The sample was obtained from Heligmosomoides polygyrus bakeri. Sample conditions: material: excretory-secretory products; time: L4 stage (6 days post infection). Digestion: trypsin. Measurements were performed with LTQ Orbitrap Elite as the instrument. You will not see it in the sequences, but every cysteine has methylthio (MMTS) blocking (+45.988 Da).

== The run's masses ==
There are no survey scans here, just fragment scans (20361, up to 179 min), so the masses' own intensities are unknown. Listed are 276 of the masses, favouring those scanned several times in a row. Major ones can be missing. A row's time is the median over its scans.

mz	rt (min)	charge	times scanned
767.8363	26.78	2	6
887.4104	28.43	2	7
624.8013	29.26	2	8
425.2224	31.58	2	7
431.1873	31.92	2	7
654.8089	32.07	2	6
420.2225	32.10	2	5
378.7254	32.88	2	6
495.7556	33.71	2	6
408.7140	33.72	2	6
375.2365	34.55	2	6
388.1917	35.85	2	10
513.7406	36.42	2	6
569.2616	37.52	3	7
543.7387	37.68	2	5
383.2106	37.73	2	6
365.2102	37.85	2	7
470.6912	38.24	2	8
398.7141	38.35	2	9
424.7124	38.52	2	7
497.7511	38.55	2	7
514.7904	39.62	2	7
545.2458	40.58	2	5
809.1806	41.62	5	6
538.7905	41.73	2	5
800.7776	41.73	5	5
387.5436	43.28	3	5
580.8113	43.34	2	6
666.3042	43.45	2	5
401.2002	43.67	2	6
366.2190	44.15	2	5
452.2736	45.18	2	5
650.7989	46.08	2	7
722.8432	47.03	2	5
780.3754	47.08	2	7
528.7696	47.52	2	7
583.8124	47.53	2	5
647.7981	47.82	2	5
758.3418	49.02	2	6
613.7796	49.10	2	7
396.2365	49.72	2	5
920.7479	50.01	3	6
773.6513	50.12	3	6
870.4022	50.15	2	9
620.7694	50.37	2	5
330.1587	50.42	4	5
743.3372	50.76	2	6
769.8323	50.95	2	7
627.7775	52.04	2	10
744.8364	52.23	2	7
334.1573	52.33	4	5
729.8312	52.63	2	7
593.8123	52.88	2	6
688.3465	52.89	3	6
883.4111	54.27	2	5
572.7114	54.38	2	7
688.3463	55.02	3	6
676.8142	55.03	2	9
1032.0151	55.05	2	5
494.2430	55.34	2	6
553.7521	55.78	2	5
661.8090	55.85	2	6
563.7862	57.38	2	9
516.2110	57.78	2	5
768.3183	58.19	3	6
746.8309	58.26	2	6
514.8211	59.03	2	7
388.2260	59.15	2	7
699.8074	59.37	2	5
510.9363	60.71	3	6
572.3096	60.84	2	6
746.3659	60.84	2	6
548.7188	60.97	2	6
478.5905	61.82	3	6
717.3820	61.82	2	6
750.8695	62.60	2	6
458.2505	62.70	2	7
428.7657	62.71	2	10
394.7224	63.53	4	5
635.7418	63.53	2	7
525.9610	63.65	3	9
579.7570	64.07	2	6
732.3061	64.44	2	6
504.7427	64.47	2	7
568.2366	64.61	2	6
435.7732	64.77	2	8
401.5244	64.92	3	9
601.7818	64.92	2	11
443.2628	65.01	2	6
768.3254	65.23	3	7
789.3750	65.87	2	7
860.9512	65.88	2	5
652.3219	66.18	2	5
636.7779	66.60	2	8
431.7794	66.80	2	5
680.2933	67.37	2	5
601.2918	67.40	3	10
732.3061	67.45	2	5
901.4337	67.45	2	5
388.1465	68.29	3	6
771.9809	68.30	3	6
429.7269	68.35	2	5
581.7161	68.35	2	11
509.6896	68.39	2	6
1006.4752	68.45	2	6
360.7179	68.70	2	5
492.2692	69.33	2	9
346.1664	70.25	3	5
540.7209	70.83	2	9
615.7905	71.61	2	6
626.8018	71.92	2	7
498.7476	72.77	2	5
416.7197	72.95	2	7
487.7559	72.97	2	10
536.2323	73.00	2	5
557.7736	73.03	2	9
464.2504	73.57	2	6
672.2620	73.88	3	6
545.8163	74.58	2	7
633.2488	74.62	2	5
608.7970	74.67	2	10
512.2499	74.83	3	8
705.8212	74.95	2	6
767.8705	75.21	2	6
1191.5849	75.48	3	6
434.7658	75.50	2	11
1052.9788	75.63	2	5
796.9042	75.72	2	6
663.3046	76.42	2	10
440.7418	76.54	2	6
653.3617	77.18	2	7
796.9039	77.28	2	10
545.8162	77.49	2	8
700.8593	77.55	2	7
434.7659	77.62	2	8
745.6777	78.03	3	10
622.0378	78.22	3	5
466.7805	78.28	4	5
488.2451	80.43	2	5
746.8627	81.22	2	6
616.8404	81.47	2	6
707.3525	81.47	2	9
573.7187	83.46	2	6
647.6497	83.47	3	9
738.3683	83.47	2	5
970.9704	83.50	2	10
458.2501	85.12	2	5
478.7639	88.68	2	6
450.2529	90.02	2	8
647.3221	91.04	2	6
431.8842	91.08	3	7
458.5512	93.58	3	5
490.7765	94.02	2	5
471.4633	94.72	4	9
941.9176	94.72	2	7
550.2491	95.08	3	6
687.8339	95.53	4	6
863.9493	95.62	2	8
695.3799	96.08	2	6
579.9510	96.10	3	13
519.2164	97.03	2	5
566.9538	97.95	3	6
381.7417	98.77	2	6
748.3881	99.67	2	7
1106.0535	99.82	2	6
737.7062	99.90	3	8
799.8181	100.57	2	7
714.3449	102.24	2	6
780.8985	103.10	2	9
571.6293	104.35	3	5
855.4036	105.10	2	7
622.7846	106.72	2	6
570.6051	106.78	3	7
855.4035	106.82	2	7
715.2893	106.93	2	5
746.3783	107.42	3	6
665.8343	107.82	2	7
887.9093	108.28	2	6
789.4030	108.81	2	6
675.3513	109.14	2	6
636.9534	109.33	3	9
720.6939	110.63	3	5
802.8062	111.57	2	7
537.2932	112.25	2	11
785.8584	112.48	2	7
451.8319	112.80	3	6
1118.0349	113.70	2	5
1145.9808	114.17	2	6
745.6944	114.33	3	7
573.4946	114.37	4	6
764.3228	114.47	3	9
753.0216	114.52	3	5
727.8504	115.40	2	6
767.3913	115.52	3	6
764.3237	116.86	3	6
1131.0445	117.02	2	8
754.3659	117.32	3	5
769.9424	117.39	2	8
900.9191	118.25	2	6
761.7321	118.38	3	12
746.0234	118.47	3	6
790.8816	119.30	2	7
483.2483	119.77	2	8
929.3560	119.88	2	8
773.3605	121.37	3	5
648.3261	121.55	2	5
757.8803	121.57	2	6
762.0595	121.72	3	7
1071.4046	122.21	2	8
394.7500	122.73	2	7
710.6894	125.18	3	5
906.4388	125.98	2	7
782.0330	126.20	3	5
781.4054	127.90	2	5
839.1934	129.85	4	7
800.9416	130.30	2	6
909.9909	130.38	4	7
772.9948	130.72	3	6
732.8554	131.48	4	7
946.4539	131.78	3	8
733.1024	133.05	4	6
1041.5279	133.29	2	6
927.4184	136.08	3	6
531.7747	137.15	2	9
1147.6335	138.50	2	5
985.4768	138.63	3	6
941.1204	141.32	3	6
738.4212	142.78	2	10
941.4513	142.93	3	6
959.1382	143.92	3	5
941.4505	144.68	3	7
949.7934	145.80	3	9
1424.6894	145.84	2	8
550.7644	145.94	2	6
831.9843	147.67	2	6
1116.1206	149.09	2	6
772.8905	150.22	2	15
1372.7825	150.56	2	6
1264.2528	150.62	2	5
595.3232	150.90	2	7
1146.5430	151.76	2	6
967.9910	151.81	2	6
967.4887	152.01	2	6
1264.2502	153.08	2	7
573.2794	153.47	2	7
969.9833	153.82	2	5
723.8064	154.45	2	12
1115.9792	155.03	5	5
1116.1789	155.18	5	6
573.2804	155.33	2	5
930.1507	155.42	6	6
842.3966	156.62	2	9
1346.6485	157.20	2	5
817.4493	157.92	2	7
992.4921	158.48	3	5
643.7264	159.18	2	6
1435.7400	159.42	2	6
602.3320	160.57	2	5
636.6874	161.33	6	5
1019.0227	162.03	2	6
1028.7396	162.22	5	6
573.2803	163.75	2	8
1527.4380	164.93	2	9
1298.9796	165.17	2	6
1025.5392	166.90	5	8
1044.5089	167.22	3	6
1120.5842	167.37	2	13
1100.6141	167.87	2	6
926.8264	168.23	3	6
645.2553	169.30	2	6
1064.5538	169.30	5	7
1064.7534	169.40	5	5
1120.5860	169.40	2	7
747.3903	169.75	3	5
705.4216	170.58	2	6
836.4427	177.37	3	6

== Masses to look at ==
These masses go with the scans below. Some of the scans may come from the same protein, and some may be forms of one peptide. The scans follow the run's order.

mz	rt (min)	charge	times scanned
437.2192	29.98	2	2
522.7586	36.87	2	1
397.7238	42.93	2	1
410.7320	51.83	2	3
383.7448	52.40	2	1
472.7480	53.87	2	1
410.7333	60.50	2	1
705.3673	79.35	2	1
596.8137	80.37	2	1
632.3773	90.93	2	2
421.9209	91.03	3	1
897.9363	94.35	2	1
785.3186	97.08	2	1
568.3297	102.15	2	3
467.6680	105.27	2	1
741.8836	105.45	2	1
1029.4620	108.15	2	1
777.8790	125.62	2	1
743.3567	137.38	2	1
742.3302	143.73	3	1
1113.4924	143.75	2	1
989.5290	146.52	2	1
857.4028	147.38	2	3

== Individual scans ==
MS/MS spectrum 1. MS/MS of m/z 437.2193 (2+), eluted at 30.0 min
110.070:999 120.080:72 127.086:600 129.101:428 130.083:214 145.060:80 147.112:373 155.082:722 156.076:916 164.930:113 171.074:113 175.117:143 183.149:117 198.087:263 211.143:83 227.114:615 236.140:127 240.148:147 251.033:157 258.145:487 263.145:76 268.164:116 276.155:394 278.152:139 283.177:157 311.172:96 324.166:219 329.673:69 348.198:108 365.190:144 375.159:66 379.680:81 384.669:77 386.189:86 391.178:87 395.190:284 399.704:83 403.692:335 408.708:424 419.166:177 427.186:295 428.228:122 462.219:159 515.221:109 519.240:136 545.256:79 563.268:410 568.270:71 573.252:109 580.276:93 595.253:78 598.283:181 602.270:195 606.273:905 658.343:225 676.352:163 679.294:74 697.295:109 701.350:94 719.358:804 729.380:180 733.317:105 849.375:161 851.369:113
Assignment: GPLSDEQK
How sure: very high, 98%
Marked peaks: 147.112 (y1) | 519.240 (y4) | 606.273 (y5) | 719.358 (y6) | 408.708 (y7^2) | 155.082 (b2) | 268.164 (b3) | 129.101 (y1-18) | 258.145 (y2-17) | 701.350 (y6-18) | 399.704 (y7-18^2) | 127.086 (a2)

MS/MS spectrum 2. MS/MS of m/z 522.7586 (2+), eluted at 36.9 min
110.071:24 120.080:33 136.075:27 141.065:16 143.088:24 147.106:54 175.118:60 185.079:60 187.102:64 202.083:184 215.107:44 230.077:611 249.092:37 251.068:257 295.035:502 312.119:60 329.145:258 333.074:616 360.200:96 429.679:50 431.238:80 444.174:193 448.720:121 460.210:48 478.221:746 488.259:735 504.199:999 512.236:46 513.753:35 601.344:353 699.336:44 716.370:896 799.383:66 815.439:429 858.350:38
Assignment: NDVDIGAGQR
How sure: very high, 99%
Marked peaks: 175.118 (y1) | 360.200 (y3) | 431.238 (y4) | 488.259 (y5) | 601.344 (y6) | 716.370 (y7) | 815.439 (y8) | 230.077 (b2) | 329.145 (b3) | 444.174 (b4) | 312.119 (b3-17) | 202.083 (a2) | 513.753 (precursor-18^2)

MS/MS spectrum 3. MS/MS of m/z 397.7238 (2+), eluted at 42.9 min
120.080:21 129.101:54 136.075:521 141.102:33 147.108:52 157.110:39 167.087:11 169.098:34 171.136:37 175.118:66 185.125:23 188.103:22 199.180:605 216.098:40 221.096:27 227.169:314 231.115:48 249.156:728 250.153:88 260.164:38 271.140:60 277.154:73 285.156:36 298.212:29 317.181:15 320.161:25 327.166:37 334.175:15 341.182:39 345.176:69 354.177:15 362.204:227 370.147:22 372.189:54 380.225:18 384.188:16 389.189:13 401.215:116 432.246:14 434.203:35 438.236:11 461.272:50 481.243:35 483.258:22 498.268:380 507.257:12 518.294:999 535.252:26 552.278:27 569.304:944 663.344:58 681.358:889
Assignment: IYGVNTK
How sure: low, 60%
Marked peaks: 362.204 (y3) | 461.272 (y4) | 518.294 (y5) | 681.358 (y6) | 341.182 (y6^2) | 277.154 (b2) | 334.175 (b3) | 129.101 (y1-18) | 345.176 (y3-17) | 663.344 (y6-18) | 188.103 (internal-NT-28) | 216.098 (internal-NT) | 271.140 (internal-GVN) | 320.161 (internal-YGV) | 372.189 (internal-GVNT) | 434.203 (internal-YGVN) | 136.075 (imm Y)

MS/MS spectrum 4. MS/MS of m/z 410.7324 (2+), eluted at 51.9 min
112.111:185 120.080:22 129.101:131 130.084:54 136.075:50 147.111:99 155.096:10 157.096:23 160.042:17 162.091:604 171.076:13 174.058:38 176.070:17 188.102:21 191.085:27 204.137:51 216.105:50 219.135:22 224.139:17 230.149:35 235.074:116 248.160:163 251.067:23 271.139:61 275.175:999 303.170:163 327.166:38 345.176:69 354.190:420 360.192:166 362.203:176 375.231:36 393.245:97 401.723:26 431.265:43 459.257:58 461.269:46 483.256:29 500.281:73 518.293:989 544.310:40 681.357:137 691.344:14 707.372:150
Assignment: [Delta:H(2)C(2)]-IYGVNTK
How sure: moderate, 80%
Marked peaks: 147.111 (y1) | 248.160 (y2) | 362.203 (y3) | 461.269 (y4) | 518.293 (y5) | 681.357 (y6) | 303.170 (b2) | 360.192 (b3) | 459.257 (b4) | 129.101 (y1-18) | 230.149 (y2-18) | 345.176 (y3-17) | 500.281 (y5-18) | 112.111 (a1) | 275.175 (a2) | 431.265 (a4) | 401.723 (precursor-18^2) | 157.096 (internal-GV) | 271.139 (internal-GVN) | 136.075 (imm Y)

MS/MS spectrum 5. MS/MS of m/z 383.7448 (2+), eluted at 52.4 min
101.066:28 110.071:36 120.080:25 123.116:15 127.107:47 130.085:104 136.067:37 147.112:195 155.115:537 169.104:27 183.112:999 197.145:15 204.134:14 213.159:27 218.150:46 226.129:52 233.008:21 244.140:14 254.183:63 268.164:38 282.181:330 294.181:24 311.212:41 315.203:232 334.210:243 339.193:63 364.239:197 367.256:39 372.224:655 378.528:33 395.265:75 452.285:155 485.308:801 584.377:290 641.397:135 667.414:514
Assignment: [Delta:H(2)C(2)]-VGVLGPAK
How sure: moderate, 80%
Marked peaks: 147.112 (y1) | 218.150 (y2) | 315.203 (y3) | 372.224 (y4) | 485.308 (y5) | 584.377 (y6) | 641.397 (y7) | 183.112 (b2) | 282.181 (b3) | 395.265 (b4) | 452.285 (b5) | 130.085 (y1-17) | 254.183 (a3) | 213.159 (internal-VL) | 268.164 (internal-LGP)

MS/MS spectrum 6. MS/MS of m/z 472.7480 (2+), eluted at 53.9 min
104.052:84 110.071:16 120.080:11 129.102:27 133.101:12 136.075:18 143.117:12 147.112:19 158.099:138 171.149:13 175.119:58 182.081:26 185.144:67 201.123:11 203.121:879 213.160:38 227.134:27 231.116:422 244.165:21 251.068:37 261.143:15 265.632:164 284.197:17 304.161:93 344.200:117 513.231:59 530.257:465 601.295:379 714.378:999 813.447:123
Assignment: MVLAPEER
How sure: very high, 99%
Marked peaks: 175.119 (y1) | 304.161 (y2) | 530.257 (y4) | 265.632 (y4^2) | 601.295 (y5) | 714.378 (y6) | 813.447 (y7) | 231.116 (b2) | 344.200 (b3) | 513.231 (y4-17) | 203.121 (a2) | 213.160 (internal-VL) | 284.197 (internal-VLA) | 104.052 (imm M)

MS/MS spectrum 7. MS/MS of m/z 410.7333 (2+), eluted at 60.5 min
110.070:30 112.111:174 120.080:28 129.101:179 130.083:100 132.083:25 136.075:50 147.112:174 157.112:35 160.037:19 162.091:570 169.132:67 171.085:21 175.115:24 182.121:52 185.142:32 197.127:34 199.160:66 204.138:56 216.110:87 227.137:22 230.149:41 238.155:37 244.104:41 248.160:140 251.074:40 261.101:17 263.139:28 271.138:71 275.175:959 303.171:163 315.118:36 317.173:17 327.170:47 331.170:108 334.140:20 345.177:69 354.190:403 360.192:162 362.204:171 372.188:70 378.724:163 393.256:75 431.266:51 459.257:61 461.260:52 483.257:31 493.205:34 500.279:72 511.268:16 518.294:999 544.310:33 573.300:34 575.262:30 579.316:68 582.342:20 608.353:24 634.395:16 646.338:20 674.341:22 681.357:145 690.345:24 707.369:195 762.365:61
Assignment: [Delta:H(2)C(2)]-IYGVNTK
How sure: moderate, 75%
Marked peaks: 147.112 (y1) | 248.160 (y2) | 362.204 (y3) | 518.294 (y5) | 681.357 (y6) | 303.171 (b2) | 360.192 (b3) | 459.257 (b4) | 573.300 (b5) | 129.101 (y1-18) | 230.149 (y2-18) | 345.177 (y3-17) | 500.279 (y5-18) | 112.111 (a1) | 275.175 (a2) | 431.266 (a4) | 271.138 (internal-GVN) | 372.188 (internal-GVNT) | 136.075 (imm Y)

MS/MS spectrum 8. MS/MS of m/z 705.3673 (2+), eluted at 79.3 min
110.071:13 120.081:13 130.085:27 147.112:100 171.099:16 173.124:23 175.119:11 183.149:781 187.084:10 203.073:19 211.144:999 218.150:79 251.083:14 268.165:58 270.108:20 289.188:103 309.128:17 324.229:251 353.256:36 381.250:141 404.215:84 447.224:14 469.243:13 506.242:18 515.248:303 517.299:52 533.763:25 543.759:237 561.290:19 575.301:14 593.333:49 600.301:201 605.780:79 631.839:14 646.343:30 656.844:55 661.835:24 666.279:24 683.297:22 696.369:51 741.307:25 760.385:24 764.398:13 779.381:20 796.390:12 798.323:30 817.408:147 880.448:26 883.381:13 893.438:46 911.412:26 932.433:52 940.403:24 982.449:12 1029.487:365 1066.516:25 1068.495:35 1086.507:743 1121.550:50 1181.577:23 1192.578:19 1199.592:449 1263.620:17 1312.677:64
Assignment: PLLGPDGNEIDAAK
How sure: very high, 99%
Marked peaks: 147.112 (y1) | 218.150 (y2) | 289.188 (y3) | 404.215 (y4) | 517.299 (y5) | 646.343 (y6) | 760.385 (y7) | 817.408 (y8) | 932.433 (y9) | 1029.487 (y10) | 515.248 (y10^2) | 1086.507 (y11) | 543.759 (y11^2) | 1199.592 (y12) | 600.301 (y12^2) | 1312.677 (y13) | 656.844 (y13^2) | 211.144 (b2) | 324.229 (b3) | 381.250 (b4) | 593.333 (b6) | 764.398 (b8) | 893.438 (b9) | 1121.550 (b11) | 1192.578 (b12) | 1263.620 (b13) | 130.085 (y1-17) | 506.242 (y10-18^2) | 1068.495 (y11-18) | 1181.577 (y12-18) | 183.149 (a2) | 353.256 (a4) | 696.369 (precursor-18^2) | 268.165 (internal-LGP) | 270.108 (internal-GPD)

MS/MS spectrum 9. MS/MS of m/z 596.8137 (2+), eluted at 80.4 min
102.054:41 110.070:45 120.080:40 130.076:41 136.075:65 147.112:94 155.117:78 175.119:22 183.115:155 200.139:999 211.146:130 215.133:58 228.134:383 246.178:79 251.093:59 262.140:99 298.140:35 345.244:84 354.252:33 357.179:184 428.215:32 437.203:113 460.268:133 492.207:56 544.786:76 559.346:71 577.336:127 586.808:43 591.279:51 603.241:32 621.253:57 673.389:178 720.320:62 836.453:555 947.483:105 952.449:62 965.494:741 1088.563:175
Assignment: NLEYNVDVVK
How sure: very high, 99%
Marked peaks: 147.112 (y1) | 246.178 (y2) | 345.244 (y3) | 460.268 (y4) | 559.346 (y5) | 673.389 (y6) | 836.453 (y7) | 965.494 (y8) | 228.134 (b2) | 357.179 (b3) | 947.483 (y8-18) | 200.139 (a2) | 428.215 (internal-NVDV) | 492.207 (internal-YNVD) | 102.054 (imm E) | 136.075 (imm Y)

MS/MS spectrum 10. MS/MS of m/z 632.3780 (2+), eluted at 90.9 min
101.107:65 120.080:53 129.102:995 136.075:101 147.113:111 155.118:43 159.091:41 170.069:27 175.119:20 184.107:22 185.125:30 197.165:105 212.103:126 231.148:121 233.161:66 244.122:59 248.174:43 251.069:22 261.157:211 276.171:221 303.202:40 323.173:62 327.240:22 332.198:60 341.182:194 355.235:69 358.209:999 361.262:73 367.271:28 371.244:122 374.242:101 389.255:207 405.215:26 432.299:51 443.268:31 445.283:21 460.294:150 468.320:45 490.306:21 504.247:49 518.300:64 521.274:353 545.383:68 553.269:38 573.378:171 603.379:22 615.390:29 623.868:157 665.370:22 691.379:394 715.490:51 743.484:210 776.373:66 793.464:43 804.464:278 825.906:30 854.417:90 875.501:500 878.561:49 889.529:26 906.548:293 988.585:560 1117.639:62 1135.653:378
Assignment: KFIALGIYPNK
How sure: very high, 99%
Marked peaks: 147.113 (y1) | 261.157 (y2) | 358.209 (y3) | 521.274 (y4) | 691.379 (y6) | 804.464 (y7) | 875.501 (y8) | 988.585 (y9) | 1135.653 (y10) | 276.171 (b2) | 389.255 (b3) | 460.294 (b4) | 573.378 (b5) | 743.484 (b7) | 906.548 (b8) | 1117.639 (b10) | 129.102 (y1-18) | 341.182 (y3-17) | 504.247 (y4-17) | 371.244 (b3-18) | 443.268 (b4-17) | 889.529 (b8-17) | 101.107 (a1) | 248.174 (a2) | 361.262 (a3) | 432.299 (a4) | 545.383 (a5) | 715.490 (a7) | 623.868 (precursor-17^2) | 184.107 (internal-PN-28) | 212.103 (internal-PN) | 332.198 (internal-FIA) | 355.235 (internal-IALG) | 445.283 (internal-FIAL) | 120.080 (imm F) | 136.075 (imm Y)

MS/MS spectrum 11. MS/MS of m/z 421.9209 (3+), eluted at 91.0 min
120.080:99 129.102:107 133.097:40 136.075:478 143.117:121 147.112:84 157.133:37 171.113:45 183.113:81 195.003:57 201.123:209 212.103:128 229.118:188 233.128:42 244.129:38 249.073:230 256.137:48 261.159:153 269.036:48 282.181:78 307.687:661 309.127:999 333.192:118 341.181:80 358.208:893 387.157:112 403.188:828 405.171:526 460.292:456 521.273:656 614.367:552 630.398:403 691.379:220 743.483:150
The same neutral mass as scan 10, in a different charge state and at about the same time. Recurring here: that scan's b4, b7, y1, y2, y3, y4 and y6.
Assignment: KFIALGIYPNK
How sure: very high, 99%
Marked peaks: 147.112 (y1) | 261.159 (y2) | 358.208 (y3) | 521.273 (y4) | 691.379 (y6) | 460.292 (b4) | 630.398 (b6) | 743.483 (b7) | 129.102 (y1-18) | 244.129 (y2-17) | 341.181 (y3-17) | 143.117 (internal-LG-28) | 171.113 (internal-LG) | 212.103 (internal-PN) | 120.080 (imm F) | 136.075 (imm Y)

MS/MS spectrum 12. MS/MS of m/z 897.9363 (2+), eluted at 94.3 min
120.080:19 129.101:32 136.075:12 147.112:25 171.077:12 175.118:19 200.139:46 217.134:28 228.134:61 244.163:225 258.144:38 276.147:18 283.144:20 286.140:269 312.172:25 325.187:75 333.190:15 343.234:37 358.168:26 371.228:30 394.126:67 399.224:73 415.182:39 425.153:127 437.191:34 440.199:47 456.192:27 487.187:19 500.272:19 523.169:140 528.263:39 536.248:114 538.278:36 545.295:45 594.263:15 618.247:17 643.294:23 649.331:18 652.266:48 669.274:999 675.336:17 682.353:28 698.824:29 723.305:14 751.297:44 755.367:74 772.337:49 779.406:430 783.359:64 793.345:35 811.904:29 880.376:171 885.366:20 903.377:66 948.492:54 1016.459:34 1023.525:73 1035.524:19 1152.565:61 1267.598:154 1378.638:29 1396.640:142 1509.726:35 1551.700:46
Assignment: GDILEDEMLPHSDVPK
How sure: very high, 99%
Marked peaks: 147.112 (y1) | 244.163 (y2) | 343.234 (y3) | 545.295 (y5) | 682.353 (y6) | 779.406 (y7) | 1023.525 (y9) | 1152.565 (y10) | 1267.598 (y11) | 1396.640 (y12) | 698.824 (y12^2) | 1509.726 (y13) | 755.367 (y13^2) | 811.904 (y14^2) | 286.140 (b3) | 399.224 (b4) | 528.263 (b5) | 643.294 (b6) | 772.337 (b7) | 903.377 (b8) | 1016.459 (b9) | 1551.700 (b14) | 129.101 (y1-18) | 1378.638 (y12-18) | 885.366 (b8-18) | 258.144 (a3) | 371.228 (a4) | 500.272 (a5) | 536.248 (internal-PHSDV)

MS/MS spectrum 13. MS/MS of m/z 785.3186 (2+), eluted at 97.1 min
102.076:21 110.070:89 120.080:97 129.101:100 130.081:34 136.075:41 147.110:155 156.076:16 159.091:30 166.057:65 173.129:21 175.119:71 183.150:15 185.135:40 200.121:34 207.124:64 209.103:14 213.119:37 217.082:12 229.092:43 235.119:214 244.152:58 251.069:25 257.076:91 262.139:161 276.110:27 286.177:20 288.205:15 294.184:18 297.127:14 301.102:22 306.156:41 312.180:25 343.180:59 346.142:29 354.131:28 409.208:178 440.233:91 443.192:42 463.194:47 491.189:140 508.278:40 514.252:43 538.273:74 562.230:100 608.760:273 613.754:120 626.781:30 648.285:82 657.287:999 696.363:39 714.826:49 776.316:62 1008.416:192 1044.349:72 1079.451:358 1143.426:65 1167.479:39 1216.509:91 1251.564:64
Assignment: [Delta:H(2)C(2)]-DDPHACYSTVFDK
How sure: high, 85%
Marked peaks: 262.139 (y2) | 409.208 (y3) | 508.278 (y4) | 696.363 (y6) | 1008.416 (y8) | 1079.451 (y9) | 1216.509 (y10) | 608.760 (y10^2) | 657.287 (y11^2) | 257.076 (b2) | 354.131 (b3) | 491.189 (b4) | 562.230 (b5) | 129.101 (y1-18) | 648.285 (y11-18^2) | 1044.349 (b9-18) | 1143.426 (b10-18) | 463.194 (a4) | 776.316 (precursor-18^2) | 207.124 (internal-PH-28) | 209.103 (internal-HA) | 235.119 (internal-PH) | 306.156 (internal-PHA) | 110.070 (imm H) | 120.080 (imm F) | 136.075 (imm Y)

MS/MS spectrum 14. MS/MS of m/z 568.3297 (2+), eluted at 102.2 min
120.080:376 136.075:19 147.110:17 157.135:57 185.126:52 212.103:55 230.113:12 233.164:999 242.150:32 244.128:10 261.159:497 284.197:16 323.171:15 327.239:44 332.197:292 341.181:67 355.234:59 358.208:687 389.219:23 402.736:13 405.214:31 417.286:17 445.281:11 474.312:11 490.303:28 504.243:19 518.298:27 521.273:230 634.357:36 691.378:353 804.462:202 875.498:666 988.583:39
Against scan 11, the neutral mass is about 128.10 Da lighter. The peaks in common include scan 11's y1, y3, y4 and y6. Shifted by that mass: that scan's b4 to 332.197 (b3 here).
Assignment: FIALGIYPNK
How sure: very high, 99%
Marked peaks: 147.110 (y1) | 358.208 (y3) | 521.273 (y4) | 634.357 (y5) | 691.378 (y6) | 804.462 (y7) | 402.736 (y7^2) | 988.583 (y9) | 261.159 (b2) | 332.197 (b3) | 445.281 (b4) | 875.498 (b8) | 244.128 (y2-17) | 341.181 (y3-17) | 504.243 (y4-17) | 233.164 (a2) | 417.286 (a4) | 212.103 (internal-PN) | 242.150 (internal-ALG) | 284.197 (internal-LGI) | 355.234 (internal-IALG) | 120.080 (imm F) | 136.075 (imm Y)

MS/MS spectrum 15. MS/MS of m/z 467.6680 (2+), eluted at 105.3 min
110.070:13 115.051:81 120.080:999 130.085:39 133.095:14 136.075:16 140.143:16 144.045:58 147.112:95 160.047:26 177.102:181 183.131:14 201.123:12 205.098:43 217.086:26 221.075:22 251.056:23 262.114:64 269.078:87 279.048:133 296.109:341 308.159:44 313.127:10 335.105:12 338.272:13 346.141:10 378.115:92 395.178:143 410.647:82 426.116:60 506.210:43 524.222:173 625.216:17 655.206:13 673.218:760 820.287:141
Assignment: NFCDCLK
How sure: moderate, 80%
Marked peaks: 147.112 (y1) | 524.222 (y4) | 673.218 (y5) | 820.287 (y6) | 410.647 (y6^2) | 130.085 (y1-17) | 506.210 (y4-18) | 655.206 (y5-18) | 378.115 (internal-DCL) | 120.080 (imm F)

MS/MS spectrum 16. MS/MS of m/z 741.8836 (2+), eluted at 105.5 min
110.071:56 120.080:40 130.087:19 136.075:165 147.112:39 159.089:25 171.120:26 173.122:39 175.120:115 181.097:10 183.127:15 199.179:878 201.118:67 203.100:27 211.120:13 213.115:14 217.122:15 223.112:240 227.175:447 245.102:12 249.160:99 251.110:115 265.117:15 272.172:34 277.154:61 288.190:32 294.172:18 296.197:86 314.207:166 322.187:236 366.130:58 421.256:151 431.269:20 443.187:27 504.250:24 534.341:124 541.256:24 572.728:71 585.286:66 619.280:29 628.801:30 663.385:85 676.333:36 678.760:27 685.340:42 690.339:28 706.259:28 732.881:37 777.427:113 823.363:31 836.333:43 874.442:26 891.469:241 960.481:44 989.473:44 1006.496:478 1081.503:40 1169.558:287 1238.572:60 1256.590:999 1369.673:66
Assignment: LLSYDNNELVFR
How sure: very high, 99%
Marked peaks: 175.120 (y1) | 322.187 (y2) | 421.256 (y3) | 534.341 (y4) | 663.385 (y5) | 777.427 (y6) | 891.469 (y7) | 1006.496 (y8) | 1169.558 (y9) | 585.286 (y9^2) | 1256.590 (y10) | 628.801 (y10^2) | 1369.673 (y11) | 685.340 (y11^2) | 227.175 (b2) | 314.207 (b3) | 874.442 (y7-17) | 989.473 (y8-17) | 1238.572 (y10-18) | 676.333 (y11-18^2) | 296.197 (b3-18) | 199.179 (a2) | 732.881 (precursor-18^2) | 366.130 (internal-SYD) | 120.080 (imm F) | 136.075 (imm Y)

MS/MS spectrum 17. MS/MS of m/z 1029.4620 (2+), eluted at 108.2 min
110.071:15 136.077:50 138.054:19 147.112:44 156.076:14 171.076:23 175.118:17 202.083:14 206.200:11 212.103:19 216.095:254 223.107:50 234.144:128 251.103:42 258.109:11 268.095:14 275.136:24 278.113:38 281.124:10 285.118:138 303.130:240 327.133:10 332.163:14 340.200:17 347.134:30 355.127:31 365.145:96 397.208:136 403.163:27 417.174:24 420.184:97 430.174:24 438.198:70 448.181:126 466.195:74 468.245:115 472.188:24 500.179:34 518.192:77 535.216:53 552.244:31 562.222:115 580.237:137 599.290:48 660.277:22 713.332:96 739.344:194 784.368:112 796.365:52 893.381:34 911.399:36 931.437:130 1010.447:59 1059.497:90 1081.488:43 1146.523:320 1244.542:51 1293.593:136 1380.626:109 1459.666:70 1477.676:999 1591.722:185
Assignment: TNSYNPSFSQFANMAYSK selected as M+1
How sure: very high, 99%
Marked peaks: 147.112 (y1) | 234.144 (y2) | 397.208 (y3) | 468.245 (y4) | 599.290 (y5) | 713.332 (y6) | 784.368 (y7) | 931.437 (y8) | 1059.497 (y9) | 1146.523 (y10) | 1293.593 (y11) | 1380.626 (y12) | 1477.676 (y13) | 739.344 (y13^2) | 1591.722 (y14) | 796.365 (y14^2) | 216.095 (b2) | 303.130 (b3) | 466.195 (b4) | 580.237 (b5) | 911.399 (b8) | 1459.666 (y13-18) | 285.118 (b3-18) | 448.181 (b4-18) | 562.222 (b5-18) | 893.381 (b8-18) | 275.136 (a3) | 438.198 (a4) | 552.244 (a5) | 202.083 (internal-NS) | 212.103 (internal-NP) | 223.107 (internal-SY-28) | 251.103 (internal-SY) | 278.113 (internal-YN) | 332.163 (internal-PSF) | 347.134 (internal-NSY-18) | 365.145 (internal-NSY) | 136.077 (imm Y)

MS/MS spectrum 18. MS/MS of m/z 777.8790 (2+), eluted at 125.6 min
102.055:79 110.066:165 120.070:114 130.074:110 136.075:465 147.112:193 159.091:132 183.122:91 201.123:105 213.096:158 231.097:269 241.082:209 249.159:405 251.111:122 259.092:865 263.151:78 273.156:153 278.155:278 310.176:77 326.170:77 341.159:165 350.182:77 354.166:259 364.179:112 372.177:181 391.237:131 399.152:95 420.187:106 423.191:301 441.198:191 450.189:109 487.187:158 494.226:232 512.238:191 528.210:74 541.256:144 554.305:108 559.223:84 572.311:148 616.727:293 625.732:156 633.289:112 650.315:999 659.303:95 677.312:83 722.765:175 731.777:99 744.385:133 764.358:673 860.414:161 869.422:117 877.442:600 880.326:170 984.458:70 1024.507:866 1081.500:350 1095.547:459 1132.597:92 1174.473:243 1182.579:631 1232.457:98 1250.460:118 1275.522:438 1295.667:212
Assignment: EELSAFLNPENYK selected as M+1
How sure: very high, 99%
Marked peaks: 147.112 (y1) | 310.176 (y2) | 650.315 (y5) | 764.358 (y6) | 877.442 (y7) | 1024.507 (y8) | 1095.547 (y9) | 1182.579 (y10) | 1295.667 (y11) | 259.092 (b2) | 372.177 (b3) | 677.312 (b6) | 633.289 (y5-17) | 860.414 (y7-17) | 241.082 (b2-18) | 354.166 (b3-18) | 441.198 (b4-18) | 512.238 (b5-18) | 659.303 (b6-18) | 984.458 (b9-17) | 102.055 (a1) | 231.097 (a2) | 201.123 (internal-LS) | 136.075 (imm Y)

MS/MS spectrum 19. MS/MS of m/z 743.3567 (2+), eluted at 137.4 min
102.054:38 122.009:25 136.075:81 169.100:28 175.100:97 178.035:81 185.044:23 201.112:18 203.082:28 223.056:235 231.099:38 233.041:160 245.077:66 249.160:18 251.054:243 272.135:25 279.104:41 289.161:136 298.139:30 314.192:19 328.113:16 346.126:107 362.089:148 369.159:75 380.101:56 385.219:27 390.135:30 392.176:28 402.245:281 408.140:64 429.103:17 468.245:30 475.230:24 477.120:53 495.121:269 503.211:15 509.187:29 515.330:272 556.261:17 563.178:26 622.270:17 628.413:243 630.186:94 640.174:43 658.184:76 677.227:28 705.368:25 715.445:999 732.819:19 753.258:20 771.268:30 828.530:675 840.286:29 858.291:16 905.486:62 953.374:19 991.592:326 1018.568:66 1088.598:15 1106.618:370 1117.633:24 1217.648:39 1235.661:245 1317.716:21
Assignment: CTEDYLSLILNR
How sure: very high, 99%
Marked peaks: 289.161 (y2) | 402.245 (y3) | 515.330 (y4) | 628.413 (y5) | 715.445 (y6) | 828.530 (y7) | 991.592 (y8) | 1106.618 (y9) | 1235.661 (y10) | 251.054 (b2) | 495.121 (b4) | 658.184 (b5) | 771.268 (b6) | 272.135 (y2-17) | 385.219 (y3-17) | 1217.648 (y10-18) | 233.041 (b2-18) | 640.174 (b5-18) | 753.258 (b6-18) | 840.286 (b7-18) | 953.374 (b8-18) | 122.009 (a1) | 223.056 (a2) | 630.186 (a5) | 231.099 (internal-TE) | 245.077 (internal-ED) | 328.113 (internal-TED-18) | 346.126 (internal-TED) | 408.140 (internal-EDY) | 509.187 (internal-TEDY) | 102.054 (imm E) | 136.075 (imm Y)

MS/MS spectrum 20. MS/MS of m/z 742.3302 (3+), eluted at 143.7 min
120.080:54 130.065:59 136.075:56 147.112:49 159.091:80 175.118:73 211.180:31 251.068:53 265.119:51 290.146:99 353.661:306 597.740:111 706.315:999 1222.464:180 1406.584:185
Assignment: EYLTEHCGGWLAIPFGDDR
How sure: high, 90%
Marked peaks: 175.118 (y1) | 290.146 (y2) | 706.315 (y6) | 353.661 (y6^2) | 1222.464 (b10) | 1406.584 (b12) | 265.119 (a2) | 120.080 (imm F) | 136.075 (imm Y) | 159.091 (imm W)

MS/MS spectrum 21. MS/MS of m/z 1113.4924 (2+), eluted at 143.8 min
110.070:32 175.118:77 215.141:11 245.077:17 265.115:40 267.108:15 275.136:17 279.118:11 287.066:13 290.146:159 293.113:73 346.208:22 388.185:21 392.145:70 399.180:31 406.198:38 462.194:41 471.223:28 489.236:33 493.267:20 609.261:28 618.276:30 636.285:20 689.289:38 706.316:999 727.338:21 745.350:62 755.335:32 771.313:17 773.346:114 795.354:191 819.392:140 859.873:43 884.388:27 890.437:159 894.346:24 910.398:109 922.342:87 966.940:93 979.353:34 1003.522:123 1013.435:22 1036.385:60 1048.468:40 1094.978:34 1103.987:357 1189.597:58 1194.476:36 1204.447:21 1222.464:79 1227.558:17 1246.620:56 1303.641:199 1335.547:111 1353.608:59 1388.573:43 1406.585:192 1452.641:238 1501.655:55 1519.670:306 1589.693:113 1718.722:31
Assignment: EYLTEHCGGWLAIPFGDDR selected as M+1
How sure: very high, 99%
Marked peaks: 175.118 (y1) | 290.146 (y2) | 462.194 (y4) | 609.261 (y5) | 706.316 (y6) | 819.392 (y7) | 890.437 (y8) | 1003.522 (y9) | 1189.597 (y10) | 1246.620 (y11) | 1303.641 (y12) | 1452.641 (y13) | 1589.693 (y14) | 795.354 (y14^2) | 859.873 (y15^2) | 910.398 (y16^2) | 966.940 (y17^2) | 1048.468 (y18^2) | 293.113 (b2) | 406.198 (b3) | 636.285 (b5) | 773.346 (b6) | 922.342 (b7) | 1036.385 (b9) | 1222.464 (b10) | 1335.547 (b11) | 1406.585 (b12) | 1519.670 (b13) | 689.289 (y6-17) | 388.185 (b3-18) | 489.236 (b4-18) | 618.276 (b5-18) | 755.335 (b6-18) | 1204.447 (b10-18) | 1388.573 (b12-18) | 1501.655 (b13-18) | 265.115 (a2) | 745.350 (a6) | 894.346 (a7) | 1194.476 (a10) | 1103.987 (precursor-18^2) | 215.141 (internal-LT) | 267.108 (internal-EH) | 110.070 (imm H)

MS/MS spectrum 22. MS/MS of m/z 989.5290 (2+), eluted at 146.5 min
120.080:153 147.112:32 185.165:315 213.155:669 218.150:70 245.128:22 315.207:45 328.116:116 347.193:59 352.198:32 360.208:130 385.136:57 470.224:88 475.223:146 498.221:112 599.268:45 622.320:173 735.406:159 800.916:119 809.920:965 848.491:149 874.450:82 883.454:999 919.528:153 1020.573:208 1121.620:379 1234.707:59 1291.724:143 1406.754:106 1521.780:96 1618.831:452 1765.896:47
Assignment: VIFPDDGLTTALLFQEAK
How sure: very high, 99%
Marked peaks: 147.112 (y1) | 218.150 (y2) | 347.193 (y3) | 622.320 (y5) | 735.406 (y6) | 848.491 (y7) | 919.528 (y8) | 1020.573 (y9) | 1121.620 (y10) | 1234.707 (y11) | 1291.724 (y12) | 1406.754 (y13) | 1521.780 (y14) | 1618.831 (y15) | 809.920 (y15^2) | 1765.896 (y16) | 883.454 (y16^2) | 800.916 (y15-18^2) | 874.450 (y16-18^2) | 185.165 (a2) | 245.128 (internal-FP) | 328.116 (internal-PDD) | 385.136 (internal-PDDG) | 498.221 (internal-PDDGL) | 599.268 (internal-PDDGLT) | 120.080 (imm F)

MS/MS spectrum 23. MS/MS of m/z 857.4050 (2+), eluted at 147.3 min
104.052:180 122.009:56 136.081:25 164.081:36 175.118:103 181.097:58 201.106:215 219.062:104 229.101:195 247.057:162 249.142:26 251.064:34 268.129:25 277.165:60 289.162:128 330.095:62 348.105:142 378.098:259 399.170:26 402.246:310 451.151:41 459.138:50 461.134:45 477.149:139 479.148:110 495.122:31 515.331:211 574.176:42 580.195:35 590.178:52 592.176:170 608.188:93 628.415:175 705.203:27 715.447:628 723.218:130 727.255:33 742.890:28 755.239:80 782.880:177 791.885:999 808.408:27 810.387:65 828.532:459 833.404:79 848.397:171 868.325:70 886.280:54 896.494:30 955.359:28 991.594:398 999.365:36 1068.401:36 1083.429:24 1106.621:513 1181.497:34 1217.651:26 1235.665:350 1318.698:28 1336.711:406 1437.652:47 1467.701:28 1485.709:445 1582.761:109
Relative to scan 19, the neutral mass is about 228.10 Da heavier. Shared peaks include that scan's y3, y4, y5, y6, y7, y8, y9 and y10. Moved by the same mass: that scan's b2 to 479.148 (b4 here), b4 to 723.218 (b6 here), b5 to 886.280 (b7 here), b6 to 999.365 (b8 here).
Assignment: MPCTEDYLSLILNR
How sure: very high, 99%
Marked peaks: 175.118 (y1) | 289.162 (y2) | 402.246 (y3) | 515.331 (y4) | 628.415 (y5) | 715.447 (y6) | 828.532 (y7) | 991.594 (y8) | 1106.621 (y9) | 1235.665 (y10) | 1336.711 (y11) | 1485.709 (y12) | 1582.761 (y13) | 791.885 (y13^2) | 229.101 (b2) | 378.098 (b3) | 479.148 (b4) | 608.188 (b5) | 723.218 (b6) | 886.280 (b7) | 999.365 (b8) | 1217.651 (y10-18) | 1318.698 (y11-18) | 1467.701 (y12-18) | 782.880 (y13-18^2) | 461.134 (b4-18) | 590.178 (b5-18) | 705.203 (b6-18) | 201.106 (a2) | 451.151 (a4) | 580.195 (a5) | 848.397 (precursor-18^2) | 219.062 (internal-PC-28) | 247.057 (internal-PC) | 330.095 (internal-PCT-18) | 348.105 (internal-PCT) | 477.149 (internal-PCTE) | 495.122 (internal-CTED) | 592.176 (internal-PCTED) | 755.239 (internal-PCTEDY) | 104.052 (imm M)

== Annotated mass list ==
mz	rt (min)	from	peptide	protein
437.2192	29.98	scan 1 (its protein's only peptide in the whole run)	GPLSDEQK	GLOBIN domain-containing protein (A0A8L8KT65) (rests on one peptide)
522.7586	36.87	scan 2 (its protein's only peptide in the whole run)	NDVDIGAGQR	Uncharacterized protein (A0A3P8AXB6) (rests on one peptide)
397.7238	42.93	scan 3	IYGVNTK (uncertain)	Venom allergen/ancylostoma secreted protein-like 4 (G4XWX1), if the peptide is right
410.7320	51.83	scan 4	[Delta:H(2)C(2)]-IYGVNTK (uncertain)	Venom allergen/ancylostoma secreted protein-like 4 (G4XWX1), if the peptide is right
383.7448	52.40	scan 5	[Delta:H(2)C(2)]-VGVLGPAK (uncertain)	Venom allergen/ancylostoma secreted protein-like 4 (G4XWX1), if the peptide is right
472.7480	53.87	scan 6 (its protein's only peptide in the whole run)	MVLAPEER	Peptidase_M13 domain-containing protein (A0A183FV57) (rests on one peptide)
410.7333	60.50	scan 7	[Delta:H(2)C(2)]-IYGVNTK (uncertain)	Venom allergen/ancylostoma secreted protein-like 4 (G4XWX1), if the peptide is right
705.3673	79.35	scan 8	PLLGPDGNEIDAAK	Thioredoxin domain-containing protein (A0A183G9Q9)
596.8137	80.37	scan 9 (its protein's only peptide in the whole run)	NLEYNVDVVK	SCP domain-containing protein (A0A3P7Z9I3) (rests on one peptide)
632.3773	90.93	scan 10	KFIALGIYPNK	Venom allergen/ancylostoma secreted protein-like 4 (G4XWX1)
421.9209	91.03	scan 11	KFIALGIYPNK	Venom allergen/ancylostoma secreted protein-like 4 (G4XWX1)
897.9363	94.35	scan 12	GDILEDEMLPHSDVPK	DOMON domain-containing protein (A0A183GIV5)
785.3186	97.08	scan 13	[Delta:H(2)C(2)]-DDPHACYSTVFDK	ALB of Bos taurus, a contaminant
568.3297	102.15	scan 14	FIALGIYPNK	Venom allergen/ancylostoma secreted protein-like 4 (G4XWX1)
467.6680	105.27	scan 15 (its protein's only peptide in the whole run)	NFCDCLK (uncertain)	Phospholipase A2 (A0A183G371), if the peptide is right (rests on one peptide)
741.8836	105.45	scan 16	LLSYDNNELVFR	DOMON domain-containing protein (A0A183GIV5)
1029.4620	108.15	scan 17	TNSYNPSFSQFANMAYSK selected as M+1	Venom allergen/ancylostoma secreted protein-like 4 (G4XWX1)
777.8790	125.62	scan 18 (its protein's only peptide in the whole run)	EELSAFLNPENYK selected as M+1	Reticulocalbin-3 (A0A183F3L3) (rests on one peptide)
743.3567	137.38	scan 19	CTEDYLSLILNR	ALB of Bos taurus, a contaminant
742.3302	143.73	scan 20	EYLTEHCGGWLAIPFGDDR	Thioredoxin domain-containing protein (A0A183G9Q9)
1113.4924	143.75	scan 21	EYLTEHCGGWLAIPFGDDR selected as M+1	Thioredoxin domain-containing protein (A0A183G9Q9)
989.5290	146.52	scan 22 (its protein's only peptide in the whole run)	VIFPDDGLTTALLFQEAK	BTB domain-containing protein (A0A183FA16) (rests on one peptide)
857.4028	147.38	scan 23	MPCTEDYLSLILNR	ALB of Bos taurus, a contaminant

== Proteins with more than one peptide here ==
- Scans 8, 20 and 21: 2 peptides of Thioredoxin domain-containing protein (HPBE_LOCUS18691, A0A183G9Q9). These scans cover residues 8-21 and 77-95 of its 97 residues.
- Scans 10, 11, 14 and 17: 3 peptides of Venom allergen/ancylostoma secreted protein-like 4 (G4XWX1). These scans cover residues 46-56 and 132-149 of its 213 residues. Scans 3, 4, 5 and 7 may belong here too.
- Scans 12 and 16: 2 peptides of DOMON domain-containing protein (HPBE_LOCUS22583, A0A183GIV5). These scans cover residues 100-111 and 138-153 of its 170 residues.
- Scans 13, 19 and 23: 3 peptides of Albumin (ALB, P02769, Bos taurus), a common contaminant. These scans cover residues 387-399 and 469-482 of its 607 residues.